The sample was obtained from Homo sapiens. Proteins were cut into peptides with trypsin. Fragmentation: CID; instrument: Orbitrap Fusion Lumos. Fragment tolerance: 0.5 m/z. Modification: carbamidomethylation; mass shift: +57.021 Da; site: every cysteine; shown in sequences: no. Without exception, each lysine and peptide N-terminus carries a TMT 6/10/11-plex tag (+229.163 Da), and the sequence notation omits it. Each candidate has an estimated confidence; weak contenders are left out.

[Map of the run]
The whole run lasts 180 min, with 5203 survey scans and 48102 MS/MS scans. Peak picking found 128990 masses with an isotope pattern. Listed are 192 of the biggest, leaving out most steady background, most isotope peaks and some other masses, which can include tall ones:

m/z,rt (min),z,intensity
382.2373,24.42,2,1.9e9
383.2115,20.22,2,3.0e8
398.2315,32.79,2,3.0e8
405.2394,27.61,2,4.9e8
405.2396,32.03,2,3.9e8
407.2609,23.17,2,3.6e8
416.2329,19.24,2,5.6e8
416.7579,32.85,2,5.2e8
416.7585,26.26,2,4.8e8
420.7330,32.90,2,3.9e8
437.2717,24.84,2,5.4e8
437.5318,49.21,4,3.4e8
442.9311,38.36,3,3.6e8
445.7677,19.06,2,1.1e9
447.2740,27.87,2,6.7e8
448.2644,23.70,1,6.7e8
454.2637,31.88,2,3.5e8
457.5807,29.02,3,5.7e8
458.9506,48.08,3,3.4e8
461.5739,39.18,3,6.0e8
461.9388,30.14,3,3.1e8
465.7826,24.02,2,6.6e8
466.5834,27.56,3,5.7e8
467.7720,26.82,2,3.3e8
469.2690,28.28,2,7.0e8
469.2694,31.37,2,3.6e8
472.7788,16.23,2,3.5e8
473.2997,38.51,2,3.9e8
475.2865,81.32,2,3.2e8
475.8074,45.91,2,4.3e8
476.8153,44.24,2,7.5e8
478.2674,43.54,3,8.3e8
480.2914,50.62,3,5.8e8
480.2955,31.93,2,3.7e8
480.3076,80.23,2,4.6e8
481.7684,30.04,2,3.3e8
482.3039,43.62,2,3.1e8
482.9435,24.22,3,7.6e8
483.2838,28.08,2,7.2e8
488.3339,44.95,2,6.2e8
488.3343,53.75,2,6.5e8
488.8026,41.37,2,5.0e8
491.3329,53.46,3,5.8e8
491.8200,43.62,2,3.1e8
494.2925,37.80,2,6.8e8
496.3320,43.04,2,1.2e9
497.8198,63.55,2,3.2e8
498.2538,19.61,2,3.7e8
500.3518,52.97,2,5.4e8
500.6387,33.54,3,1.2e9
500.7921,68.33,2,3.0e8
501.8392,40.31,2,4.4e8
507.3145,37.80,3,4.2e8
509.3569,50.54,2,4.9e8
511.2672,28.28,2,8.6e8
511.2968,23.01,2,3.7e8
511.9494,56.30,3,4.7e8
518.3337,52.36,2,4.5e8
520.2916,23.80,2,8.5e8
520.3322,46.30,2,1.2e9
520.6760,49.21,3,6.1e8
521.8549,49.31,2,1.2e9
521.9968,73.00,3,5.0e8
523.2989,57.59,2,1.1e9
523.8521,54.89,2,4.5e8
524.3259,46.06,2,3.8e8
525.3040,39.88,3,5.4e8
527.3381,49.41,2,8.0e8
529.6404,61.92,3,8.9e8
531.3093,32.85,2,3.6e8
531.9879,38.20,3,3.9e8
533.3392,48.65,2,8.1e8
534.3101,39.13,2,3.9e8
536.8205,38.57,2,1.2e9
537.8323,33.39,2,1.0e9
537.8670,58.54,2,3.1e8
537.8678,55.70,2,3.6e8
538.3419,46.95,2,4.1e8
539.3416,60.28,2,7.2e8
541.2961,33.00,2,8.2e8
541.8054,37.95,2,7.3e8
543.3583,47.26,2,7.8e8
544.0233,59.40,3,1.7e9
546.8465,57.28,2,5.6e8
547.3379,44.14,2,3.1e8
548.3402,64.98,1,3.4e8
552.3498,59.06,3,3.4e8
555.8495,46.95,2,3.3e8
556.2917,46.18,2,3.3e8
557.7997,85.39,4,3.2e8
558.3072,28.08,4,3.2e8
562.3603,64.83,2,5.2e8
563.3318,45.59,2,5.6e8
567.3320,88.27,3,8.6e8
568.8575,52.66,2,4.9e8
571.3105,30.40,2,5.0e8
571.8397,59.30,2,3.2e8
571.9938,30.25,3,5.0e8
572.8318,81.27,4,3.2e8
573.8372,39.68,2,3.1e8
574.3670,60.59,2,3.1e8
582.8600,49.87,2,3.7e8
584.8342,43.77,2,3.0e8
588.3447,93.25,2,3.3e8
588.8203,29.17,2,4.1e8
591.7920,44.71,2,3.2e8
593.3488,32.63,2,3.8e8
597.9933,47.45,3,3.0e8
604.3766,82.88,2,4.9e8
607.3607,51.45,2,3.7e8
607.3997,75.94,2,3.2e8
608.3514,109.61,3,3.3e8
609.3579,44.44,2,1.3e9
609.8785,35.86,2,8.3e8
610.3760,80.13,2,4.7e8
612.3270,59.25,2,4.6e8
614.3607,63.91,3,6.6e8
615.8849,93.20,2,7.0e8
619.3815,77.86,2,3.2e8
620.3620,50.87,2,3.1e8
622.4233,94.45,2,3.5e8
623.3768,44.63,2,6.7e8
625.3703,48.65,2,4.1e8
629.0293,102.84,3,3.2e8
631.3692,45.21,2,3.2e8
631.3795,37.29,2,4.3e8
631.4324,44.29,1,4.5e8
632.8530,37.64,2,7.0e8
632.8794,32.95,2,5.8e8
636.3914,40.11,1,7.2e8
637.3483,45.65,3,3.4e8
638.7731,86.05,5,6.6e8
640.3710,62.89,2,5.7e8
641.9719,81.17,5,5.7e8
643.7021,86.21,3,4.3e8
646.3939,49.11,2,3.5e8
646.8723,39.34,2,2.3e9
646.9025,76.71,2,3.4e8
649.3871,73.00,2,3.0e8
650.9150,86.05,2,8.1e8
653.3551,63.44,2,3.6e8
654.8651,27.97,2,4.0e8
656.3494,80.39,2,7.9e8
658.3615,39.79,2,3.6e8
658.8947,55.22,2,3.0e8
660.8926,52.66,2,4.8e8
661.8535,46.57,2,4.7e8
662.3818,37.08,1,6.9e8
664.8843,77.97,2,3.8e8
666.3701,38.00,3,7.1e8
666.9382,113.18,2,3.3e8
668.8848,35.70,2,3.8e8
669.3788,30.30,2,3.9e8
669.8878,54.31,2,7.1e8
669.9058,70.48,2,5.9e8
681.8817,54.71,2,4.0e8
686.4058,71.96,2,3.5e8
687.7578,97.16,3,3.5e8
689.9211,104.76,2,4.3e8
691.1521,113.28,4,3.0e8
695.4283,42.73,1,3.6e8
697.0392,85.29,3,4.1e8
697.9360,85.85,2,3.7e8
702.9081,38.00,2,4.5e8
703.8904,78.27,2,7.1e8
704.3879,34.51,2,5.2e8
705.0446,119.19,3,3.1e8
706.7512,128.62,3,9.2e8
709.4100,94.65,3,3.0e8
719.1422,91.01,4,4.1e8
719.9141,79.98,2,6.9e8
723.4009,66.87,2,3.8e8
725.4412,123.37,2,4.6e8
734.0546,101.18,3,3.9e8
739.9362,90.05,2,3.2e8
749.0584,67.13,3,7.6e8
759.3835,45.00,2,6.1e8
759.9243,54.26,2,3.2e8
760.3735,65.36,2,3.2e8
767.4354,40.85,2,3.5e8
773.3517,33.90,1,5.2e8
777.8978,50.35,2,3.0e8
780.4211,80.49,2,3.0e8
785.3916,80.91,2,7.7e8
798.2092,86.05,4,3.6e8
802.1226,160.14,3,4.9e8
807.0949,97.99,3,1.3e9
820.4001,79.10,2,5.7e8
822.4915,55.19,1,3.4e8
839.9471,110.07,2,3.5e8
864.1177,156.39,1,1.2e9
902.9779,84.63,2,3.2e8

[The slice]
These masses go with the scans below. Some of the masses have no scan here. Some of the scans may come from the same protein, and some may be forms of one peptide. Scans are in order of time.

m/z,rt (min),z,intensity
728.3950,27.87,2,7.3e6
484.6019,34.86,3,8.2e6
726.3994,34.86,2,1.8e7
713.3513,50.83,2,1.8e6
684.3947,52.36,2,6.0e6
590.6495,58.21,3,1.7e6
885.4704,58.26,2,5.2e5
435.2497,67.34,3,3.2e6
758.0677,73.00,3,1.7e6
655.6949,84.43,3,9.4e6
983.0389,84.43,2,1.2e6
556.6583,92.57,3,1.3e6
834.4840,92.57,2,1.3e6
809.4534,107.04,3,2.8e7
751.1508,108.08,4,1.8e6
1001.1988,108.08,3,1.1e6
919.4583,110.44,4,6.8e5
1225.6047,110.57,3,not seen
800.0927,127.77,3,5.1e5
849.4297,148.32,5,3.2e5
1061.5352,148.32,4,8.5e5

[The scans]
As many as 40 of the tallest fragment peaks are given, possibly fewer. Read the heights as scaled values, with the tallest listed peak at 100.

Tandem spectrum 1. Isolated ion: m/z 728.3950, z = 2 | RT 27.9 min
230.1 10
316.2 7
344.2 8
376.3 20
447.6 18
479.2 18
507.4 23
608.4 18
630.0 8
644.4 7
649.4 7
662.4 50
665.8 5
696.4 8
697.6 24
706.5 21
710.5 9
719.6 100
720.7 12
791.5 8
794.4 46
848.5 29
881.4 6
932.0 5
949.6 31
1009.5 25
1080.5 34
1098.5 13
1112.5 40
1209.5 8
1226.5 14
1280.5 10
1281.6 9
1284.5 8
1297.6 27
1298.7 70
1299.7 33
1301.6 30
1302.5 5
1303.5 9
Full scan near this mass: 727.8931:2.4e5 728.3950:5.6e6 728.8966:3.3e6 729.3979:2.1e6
Assigned peaks:
y1 376.3
y4 662.4
y5 791.5
y6 848.5
y7 949.6
y8 1112.5
b1 344.2
b2 507.4
b3 608.4
b5 794.4
b6 881.4
b7 1009.5
b8 1080.5
y4-H2O 644.4
a1 316.2
a2 479.2
parent-H2O^2 719.6
First choice: NYTGESQAK, probability 0.99
From: Coiled-coil domain-containing protein 117 (CCDC117, Q8IWD4)

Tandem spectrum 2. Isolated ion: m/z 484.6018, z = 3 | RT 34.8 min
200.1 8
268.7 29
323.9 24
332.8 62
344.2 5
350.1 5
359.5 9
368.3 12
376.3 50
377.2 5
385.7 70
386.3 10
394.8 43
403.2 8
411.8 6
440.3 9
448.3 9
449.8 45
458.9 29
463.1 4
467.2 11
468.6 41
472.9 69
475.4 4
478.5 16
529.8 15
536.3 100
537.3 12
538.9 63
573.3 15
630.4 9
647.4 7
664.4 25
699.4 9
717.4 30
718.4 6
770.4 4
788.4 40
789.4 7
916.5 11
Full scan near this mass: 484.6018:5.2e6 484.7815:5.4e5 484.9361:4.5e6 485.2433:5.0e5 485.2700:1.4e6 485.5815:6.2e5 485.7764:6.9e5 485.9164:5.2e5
Assigned peaks:
y1 376.3
y2 536.3
y2^2 268.7
y3 664.4
y3^2 332.8
y4^2 368.3
y5^2 411.8
y6^2 440.3
b3 573.3
b4 630.4
b5 717.4
b5^2 359.5
b6 788.4
b6^2 394.8
b7 916.5
b7^2 458.9
b8^2 538.9
y3-NH3 647.4
b5-H2O 699.4
b5-H2O^2 350.1
b6-H2O 770.4
b6-H2O^2 385.7
b7-H2O^2 449.8
b8-H2O^2 529.8
y1+i 377.2
y2+i 537.3
b6+i 789.4
First choice: ETIGSAQCK, probability 0.99
From: Pericentriolar material 1 protein (PCM1, Q15154)

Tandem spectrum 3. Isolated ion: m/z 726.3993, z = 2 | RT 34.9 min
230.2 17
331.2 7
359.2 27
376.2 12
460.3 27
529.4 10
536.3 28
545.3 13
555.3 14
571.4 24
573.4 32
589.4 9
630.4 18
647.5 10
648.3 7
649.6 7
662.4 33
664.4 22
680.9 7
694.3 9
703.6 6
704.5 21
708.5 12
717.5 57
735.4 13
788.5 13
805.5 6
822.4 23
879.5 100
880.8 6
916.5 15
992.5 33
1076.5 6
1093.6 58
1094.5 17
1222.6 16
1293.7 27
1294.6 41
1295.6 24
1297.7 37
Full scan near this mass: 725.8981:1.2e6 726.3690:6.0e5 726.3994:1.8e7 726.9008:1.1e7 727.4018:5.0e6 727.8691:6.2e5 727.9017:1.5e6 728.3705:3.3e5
Same neutral mass as scan 2, in a different charge state and at about the same time. Shared peaks include scan 2's b3, b4, b6, b7, y1, y2 and y3.
Assigned peaks:
y1 376.2
y2 536.3
y3 664.4
y4 735.4
y5 822.4
y6 879.5
y7 992.5
y8 1093.6
b1 359.2
b2 460.3
b3 573.4
b4 630.4
b6 788.5
b7 916.5
b8 1076.5
y5-NH3 805.5
b3-H2O 555.3
a1 331.2
a3 545.3
parent-H2O^2 717.5
y8+i 1094.5
First choice: ETIGSAQCK, probability 0.99
From: Pericentriolar material 1 protein (PCM1, Q15154)

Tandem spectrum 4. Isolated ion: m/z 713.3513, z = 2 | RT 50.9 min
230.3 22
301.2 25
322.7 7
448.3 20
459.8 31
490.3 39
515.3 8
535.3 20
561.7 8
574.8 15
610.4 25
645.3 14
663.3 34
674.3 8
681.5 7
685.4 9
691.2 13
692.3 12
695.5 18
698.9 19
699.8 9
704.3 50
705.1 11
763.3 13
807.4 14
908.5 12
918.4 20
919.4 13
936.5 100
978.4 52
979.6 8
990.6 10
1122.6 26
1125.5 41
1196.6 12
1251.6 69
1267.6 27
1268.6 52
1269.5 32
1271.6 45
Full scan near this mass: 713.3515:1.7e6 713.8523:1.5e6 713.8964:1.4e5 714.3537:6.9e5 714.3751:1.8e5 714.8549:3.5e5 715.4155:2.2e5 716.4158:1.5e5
Assigned peaks:
y3 490.3
y6 763.3
y8 978.4
y9 1125.5
b1 301.2
b2 448.3
b3 535.3
b4 663.3
b6 807.4
b7 936.5
b8 1122.6
b9 1251.6
b4-H2O 645.3
b7-H2O 918.4
a7 908.5
parent-H2O^2 704.3
First choice: AFSQGSEWER, probability 0.99
From: Isoform 2 of Zinc finger protein 462 (ZNF462, Q96JM2-2) (or a close relative)

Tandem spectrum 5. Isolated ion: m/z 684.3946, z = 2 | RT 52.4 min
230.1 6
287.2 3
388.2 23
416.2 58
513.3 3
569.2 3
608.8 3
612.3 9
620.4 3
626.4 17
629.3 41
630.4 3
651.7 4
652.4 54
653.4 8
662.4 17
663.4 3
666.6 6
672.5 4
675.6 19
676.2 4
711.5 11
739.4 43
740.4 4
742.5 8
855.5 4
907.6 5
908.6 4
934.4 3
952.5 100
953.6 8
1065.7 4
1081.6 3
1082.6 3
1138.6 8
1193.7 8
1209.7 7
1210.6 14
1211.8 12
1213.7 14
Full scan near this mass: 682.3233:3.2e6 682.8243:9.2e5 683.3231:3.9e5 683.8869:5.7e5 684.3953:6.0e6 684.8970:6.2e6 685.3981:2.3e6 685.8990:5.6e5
Assigned peaks:
y6 629.3
y7 742.5
y8 855.5
y9 952.5
y10 1081.6
b1 287.2
b2 416.2
b3 513.3
b4 626.4
b5 739.4
b7 907.6
b9 1065.7
b10 1193.7
y6-NH3 612.3
y9-H2O 934.4
a2 388.2
a5 711.5
parent-H2O^2 675.6
y6+i 630.4
b5+i 740.4
y9+i 953.6
y10+i 1082.6
First choice: GEPLLPAGTQR, probability 0.99
From: Putative GTP-binding protein 6 (GTPBP6, O43824)

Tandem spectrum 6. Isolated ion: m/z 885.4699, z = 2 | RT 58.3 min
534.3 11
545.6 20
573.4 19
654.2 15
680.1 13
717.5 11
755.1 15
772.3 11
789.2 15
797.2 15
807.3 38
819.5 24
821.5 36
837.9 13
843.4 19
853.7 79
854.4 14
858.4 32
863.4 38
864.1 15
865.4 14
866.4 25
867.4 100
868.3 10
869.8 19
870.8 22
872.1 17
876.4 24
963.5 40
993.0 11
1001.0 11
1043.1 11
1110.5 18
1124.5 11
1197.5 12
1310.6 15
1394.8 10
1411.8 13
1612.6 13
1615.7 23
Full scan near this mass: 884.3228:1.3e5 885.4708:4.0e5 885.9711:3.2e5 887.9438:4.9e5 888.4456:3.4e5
Assigned peaks:
y3 534.3
y5 807.3
y8 1110.5
y9 1197.5
y10 1310.6
y11 1411.8
b3 573.4
b7 963.5
parent-H2O^2 876.4
First choice: ETLSTSDCLASK, probability 0.99
From: Putative Polycomb group protein ASXL2 (ASXL2, Q76L83)

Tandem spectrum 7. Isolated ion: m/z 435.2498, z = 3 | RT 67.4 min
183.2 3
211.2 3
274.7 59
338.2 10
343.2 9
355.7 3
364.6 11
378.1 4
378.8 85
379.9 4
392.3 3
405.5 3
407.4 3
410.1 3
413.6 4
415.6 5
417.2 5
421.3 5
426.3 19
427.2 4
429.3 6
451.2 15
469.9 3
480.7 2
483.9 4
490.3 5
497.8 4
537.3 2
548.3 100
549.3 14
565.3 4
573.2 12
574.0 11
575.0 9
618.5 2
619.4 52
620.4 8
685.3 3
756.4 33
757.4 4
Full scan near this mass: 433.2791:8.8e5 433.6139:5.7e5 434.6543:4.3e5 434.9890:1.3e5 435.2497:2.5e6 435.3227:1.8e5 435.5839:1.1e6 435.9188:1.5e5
Assigned peaks:
y2 338.2
y3 451.2
y4 548.3
y4^2 274.7
y5 685.3
b2 490.3
b3 619.4
b4 756.4
b4^2 378.8
b6^2 483.9
b7^2 565.3
b1 or y5^2 343.2
y4+i 549.3
b3+i 620.4
b4+i 757.4
First choice: LFEHPLYR, probability 0.99
From: Extracellular serine/threonine protein kinase FAM20C (FAM20C, Q8IXL6)

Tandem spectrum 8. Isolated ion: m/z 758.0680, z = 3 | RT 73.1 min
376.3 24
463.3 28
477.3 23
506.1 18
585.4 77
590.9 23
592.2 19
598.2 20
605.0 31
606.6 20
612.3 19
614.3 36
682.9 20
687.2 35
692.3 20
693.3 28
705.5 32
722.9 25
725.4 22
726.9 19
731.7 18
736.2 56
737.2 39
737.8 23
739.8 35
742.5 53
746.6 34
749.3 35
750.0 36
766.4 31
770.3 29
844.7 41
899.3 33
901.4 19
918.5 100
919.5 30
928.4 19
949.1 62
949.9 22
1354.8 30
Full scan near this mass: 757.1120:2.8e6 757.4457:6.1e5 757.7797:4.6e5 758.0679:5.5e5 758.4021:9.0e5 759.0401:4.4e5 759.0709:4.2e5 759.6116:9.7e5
Assigned peaks:
y1 376.3
y2 477.3
y4 693.3
y6 918.5
y10^2 687.2
y13^2 844.7
b3 585.4
b6 899.3
b9^2 614.3
b10 1354.8
b15^2 949.1
b9-H2O^2 605.0
y14^2 or y6-NH3 901.4
y6+i 919.5
First choice: ELLPCGPETQPQSETK, probability 0.99
From: Putative Polycomb group protein ASXL2 (ASXL2, Q76L83)

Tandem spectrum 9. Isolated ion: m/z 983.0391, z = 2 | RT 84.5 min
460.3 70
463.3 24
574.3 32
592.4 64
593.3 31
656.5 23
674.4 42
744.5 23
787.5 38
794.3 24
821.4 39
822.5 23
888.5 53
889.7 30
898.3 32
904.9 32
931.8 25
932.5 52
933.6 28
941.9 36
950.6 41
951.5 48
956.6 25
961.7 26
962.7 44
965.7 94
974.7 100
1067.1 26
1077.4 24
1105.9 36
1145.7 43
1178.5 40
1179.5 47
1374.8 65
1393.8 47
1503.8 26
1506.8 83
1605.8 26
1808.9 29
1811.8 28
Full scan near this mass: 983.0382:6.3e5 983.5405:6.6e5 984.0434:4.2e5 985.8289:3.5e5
Assigned peaks:
y2 463.3
y3 592.4
y5 821.4
y7 1077.4
y8 1178.5
b2 460.3
b4 674.4
b5 787.5
b6 888.5
y3-H2O 574.3
y11-H2O^2 744.5
y3+i 593.3
y5+i 822.5
b6+i 889.7
First choice: MVLTLTQQNDESK, probability 0.99
From: Pericentriolar material 1 protein (PCM1, Q15154)

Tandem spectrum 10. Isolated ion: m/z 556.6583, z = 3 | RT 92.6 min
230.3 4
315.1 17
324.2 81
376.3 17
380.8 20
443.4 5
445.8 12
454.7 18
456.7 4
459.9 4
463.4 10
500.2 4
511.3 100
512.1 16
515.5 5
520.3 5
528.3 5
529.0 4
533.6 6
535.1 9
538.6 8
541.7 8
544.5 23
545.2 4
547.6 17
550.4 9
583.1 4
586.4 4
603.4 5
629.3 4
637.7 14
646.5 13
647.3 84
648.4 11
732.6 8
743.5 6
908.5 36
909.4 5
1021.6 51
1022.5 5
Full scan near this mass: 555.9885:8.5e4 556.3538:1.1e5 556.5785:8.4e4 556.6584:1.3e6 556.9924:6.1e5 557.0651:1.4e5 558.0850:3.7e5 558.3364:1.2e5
Assigned peaks:
y1 376.3
y2 463.4
y3 550.4
y4 647.3
y4^2 324.2
y5^2 380.8
b6 908.5
b7 1021.6
b7^2 511.3
b9^2 603.4
y4-H2O 629.3
a1 315.1
b6^2 or y6^2 454.7
y4+i 648.4
b6+i 909.4
b7+i 1022.5
First choice: LTDTTFLPSSK, probability 0.99
From: WD repeat and coiled-coil-containing protein (WDCP, Q9H6R7)

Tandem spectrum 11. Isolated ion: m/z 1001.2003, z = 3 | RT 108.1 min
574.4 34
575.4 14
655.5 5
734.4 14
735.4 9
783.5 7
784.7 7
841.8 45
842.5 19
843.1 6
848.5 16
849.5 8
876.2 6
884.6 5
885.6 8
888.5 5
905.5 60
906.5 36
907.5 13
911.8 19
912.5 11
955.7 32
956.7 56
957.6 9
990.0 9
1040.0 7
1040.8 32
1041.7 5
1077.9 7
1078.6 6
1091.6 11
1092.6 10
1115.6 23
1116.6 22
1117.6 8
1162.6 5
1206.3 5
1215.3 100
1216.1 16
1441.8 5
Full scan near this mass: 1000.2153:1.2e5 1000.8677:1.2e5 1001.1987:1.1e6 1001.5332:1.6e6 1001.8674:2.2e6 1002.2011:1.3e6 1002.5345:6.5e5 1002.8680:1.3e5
Assigned peaks:
y3 574.4
y4 734.4
y5 848.5
y6 905.5
y8 1091.6
y9 1162.6
b4 655.5
b5 783.5
b6 884.6
b7 955.7
b8 1115.6
b13^2 841.8
y6-NH3 888.5
b15-H2O^2 911.8
y3+i 575.4
y5+i 849.5
y6+i 906.5
y8+i 1092.6
First choice: IQALQTACPDLQLSAASVGNCPTK, probability 0.90
From: Pericentriolar material 1 protein (PCM1, Q15154)

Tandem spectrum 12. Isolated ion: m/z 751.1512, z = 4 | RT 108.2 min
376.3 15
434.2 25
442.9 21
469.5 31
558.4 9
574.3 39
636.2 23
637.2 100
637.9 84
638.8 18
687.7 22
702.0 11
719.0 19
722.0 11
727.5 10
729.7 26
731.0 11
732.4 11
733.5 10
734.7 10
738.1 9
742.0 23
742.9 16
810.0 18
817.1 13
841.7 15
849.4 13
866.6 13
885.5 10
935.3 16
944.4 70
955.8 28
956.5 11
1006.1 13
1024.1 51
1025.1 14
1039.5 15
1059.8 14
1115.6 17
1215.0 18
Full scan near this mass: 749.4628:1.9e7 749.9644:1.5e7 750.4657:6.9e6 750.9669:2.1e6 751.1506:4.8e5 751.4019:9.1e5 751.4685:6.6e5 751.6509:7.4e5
The same neutral mass as scan 11, at another charge and at about the same time. Shared peaks include scan 11's b8, b13^2 and y3.
Assigned peaks:
y1 376.3
y3 574.3
y16^2 944.4
y17^2 1024.1
y18^2 1059.8
b8 1115.6
b13^2 841.7
b14^2 885.5
b21^2 1215.0
b6-H2O 866.6
First choice: IQALQTACPDLQLSAASVGNCPTK, probability 0.90
From: Pericentriolar material 1 protein (PCM1, Q15154)

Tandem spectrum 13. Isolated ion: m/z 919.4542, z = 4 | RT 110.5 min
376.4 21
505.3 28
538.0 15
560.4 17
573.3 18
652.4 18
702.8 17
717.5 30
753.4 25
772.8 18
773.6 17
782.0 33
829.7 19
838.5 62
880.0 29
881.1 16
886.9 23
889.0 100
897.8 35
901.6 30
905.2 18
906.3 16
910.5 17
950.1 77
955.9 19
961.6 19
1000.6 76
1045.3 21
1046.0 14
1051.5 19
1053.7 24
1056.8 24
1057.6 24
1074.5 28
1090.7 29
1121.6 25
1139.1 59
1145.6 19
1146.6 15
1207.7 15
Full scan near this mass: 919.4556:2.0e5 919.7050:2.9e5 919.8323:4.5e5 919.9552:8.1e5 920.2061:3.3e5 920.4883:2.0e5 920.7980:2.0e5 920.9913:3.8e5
Assigned peaks:
y1 376.4
y2 505.3
y3 652.4
y4 753.4
y14^2 901.6
y15^2 950.1
y16^2 1000.6
y18^2 1121.6
b7 961.6
b8 1074.5
b8^2 538.0
b9 1145.6
b12^2 717.5
b13^2 782.0
b14^2 838.5
b15^2 889.0
b18^2 1046.0
b15-H2O^2 880.0
b9+i 1146.6
First choice: SVNSGTWIASNSELTPSESLATTDDETFEK, probability 0.90
From: Pericentriolar material 1 protein (PCM1, Q15154)

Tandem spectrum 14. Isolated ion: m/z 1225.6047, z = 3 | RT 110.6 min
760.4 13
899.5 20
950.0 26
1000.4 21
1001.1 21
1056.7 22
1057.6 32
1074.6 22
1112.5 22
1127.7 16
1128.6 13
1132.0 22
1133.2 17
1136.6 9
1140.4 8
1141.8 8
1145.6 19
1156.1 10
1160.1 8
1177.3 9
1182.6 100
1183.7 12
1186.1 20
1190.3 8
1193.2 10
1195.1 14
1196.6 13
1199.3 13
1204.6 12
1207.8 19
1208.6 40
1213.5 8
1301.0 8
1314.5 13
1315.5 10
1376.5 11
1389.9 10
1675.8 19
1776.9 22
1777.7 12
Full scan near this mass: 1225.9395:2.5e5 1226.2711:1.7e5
Same neutral mass as scan 13, in a different charge state and at about the same time. Shared peaks include scan 13's b8, b9, y15^2 and y16^2.
Assigned peaks:
y7 1112.5
y8 1213.5
y9 1314.5
y15^2 950.0
y16^2 1000.4
y22^2 1301.0
b8 1074.6
b9 1145.6
b14 1675.8
b15 1776.9
y8-NH3 1196.6
y19-H2O^2 1156.1
b20-H2O^2 1136.6
a10 1204.6
y9+i 1315.5
b15+i 1777.7
First choice: SVNSGTWIASNSELTPSESLATTDDETFEK, probability 0.90
From: Pericentriolar material 1 protein (PCM1, Q15154)

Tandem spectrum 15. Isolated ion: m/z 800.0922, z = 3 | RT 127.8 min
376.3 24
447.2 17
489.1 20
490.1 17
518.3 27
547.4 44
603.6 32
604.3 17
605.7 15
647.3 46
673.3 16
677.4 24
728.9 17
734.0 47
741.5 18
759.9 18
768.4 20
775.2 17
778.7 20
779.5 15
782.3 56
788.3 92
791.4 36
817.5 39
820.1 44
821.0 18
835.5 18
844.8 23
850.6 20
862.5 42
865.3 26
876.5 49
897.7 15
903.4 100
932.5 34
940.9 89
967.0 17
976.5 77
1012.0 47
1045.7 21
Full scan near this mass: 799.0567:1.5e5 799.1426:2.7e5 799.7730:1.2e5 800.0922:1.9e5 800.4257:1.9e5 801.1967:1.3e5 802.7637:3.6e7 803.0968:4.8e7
Assigned peaks:
y1 376.3
y2 447.2
y3 518.3
y4 647.3
y6 817.5
y7 932.5
y8 1045.7
b4 673.3
b5 788.3
b8^2 547.4
b9^2 603.6
b10^2 677.4
b11^2 734.0
b12^2 791.4
b13^2 820.1
b14^2 876.5
b15^2 940.9
b16^2 976.5
b17^2 1012.0
First choice: QEADDPAHLFLDGLEAAK, probability 0.99
From: Isoform 2 of Zinc finger protein 462 (ZNF462, Q96JM2-2)

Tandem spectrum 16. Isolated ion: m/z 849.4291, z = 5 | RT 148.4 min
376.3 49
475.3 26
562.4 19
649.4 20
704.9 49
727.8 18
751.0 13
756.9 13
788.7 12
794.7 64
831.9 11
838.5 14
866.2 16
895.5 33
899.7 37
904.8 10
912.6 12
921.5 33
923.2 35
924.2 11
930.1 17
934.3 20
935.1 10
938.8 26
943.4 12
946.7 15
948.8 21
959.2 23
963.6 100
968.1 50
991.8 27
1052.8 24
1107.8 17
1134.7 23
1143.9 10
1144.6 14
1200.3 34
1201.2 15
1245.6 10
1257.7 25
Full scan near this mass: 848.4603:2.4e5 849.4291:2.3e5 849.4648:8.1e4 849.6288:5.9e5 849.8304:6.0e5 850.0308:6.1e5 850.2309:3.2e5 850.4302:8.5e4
Assigned peaks:
y1 376.3
y2 475.3
y3 562.4
y4 649.4
y13^2 866.2
y14^2 923.2
b13^2 948.8
b17^2 1143.9
b18^2 1200.3
b17-H2O^2 1134.7
First choice: IVSDGEDEDDSFKDTSSINPFNTSLFQFSSVK, probability 0.90
From: DNA excision repair protein ERCC-6-like (ERCC6L, Q2NKX8)

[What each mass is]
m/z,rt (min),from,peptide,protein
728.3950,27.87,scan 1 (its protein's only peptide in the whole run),NYTGESQAK,CCDC117 (rests on one peptide)
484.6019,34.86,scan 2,ETIGSAQCK,PCM1
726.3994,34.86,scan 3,ETIGSAQCK,PCM1
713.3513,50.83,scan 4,AFSQGSEWER,ZNF462 (or a close relative)
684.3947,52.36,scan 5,GEPLLPAGTQR,GTPBP6
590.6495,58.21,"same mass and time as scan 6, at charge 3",ETLSTSDCLASK,ASXL2
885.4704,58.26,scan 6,ETLSTSDCLASK,ASXL2
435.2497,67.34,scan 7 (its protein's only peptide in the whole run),LFEHPLYR,FAM20C (rests on one peptide)
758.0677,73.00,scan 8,ELLPCGPETQPQSETK,ASXL2
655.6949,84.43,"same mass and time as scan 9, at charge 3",MVLTLTQQNDESK,PCM1
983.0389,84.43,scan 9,MVLTLTQQNDESK,PCM1
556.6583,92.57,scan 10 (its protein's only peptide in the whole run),LTDTTFLPSSK,WDCP (rests on one peptide)
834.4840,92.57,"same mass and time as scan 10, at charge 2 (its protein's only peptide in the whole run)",LTDTTFLPSSK,WDCP (rests on one peptide)
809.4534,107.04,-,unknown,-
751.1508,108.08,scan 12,IQALQTACPDLQLSAASVGNCPTK,PCM1
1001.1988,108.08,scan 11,IQALQTACPDLQLSAASVGNCPTK,PCM1
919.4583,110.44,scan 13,SVNSGTWIASNSELTPSESLATTDDETFEK,PCM1
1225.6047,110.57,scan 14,SVNSGTWIASNSELTPSESLATTDDETFEK,PCM1
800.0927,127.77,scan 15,QEADDPAHLFLDGLEAAK,ZNF462
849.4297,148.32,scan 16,IVSDGEDEDDSFKDTSSINPFNTSLFQFSSVK,ERCC6L
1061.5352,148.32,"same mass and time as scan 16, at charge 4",IVSDGEDEDDSFKDTSSINPFNTSLFQFSSVK,ERCC6L

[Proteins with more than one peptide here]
- Scans 2, 3, 9, 11, 12, 13 and 14: 4 peptides of Pericentriolar material 1 protein (PCM1, Q15154). These scans cover residues 164-172, 763-786, 1446-1475 and 1627-1639 of its 2024 residues.
- Scans 4 and 15: 2 peptides of Isoform 2 of Zinc finger protein 462 (ZNF462, Q96JM2-2). These scans cover residues 850-867 and 1328-1337 of its 1412 residues. 1 of the peptides could also come from a close relative.
- Scans 6 and 8: 2 peptides of Putative Polycomb group protein ASXL2 (ASXL2, Q76L83). These scans cover residues 742-757 and 1218-1229 of its 1435 residues.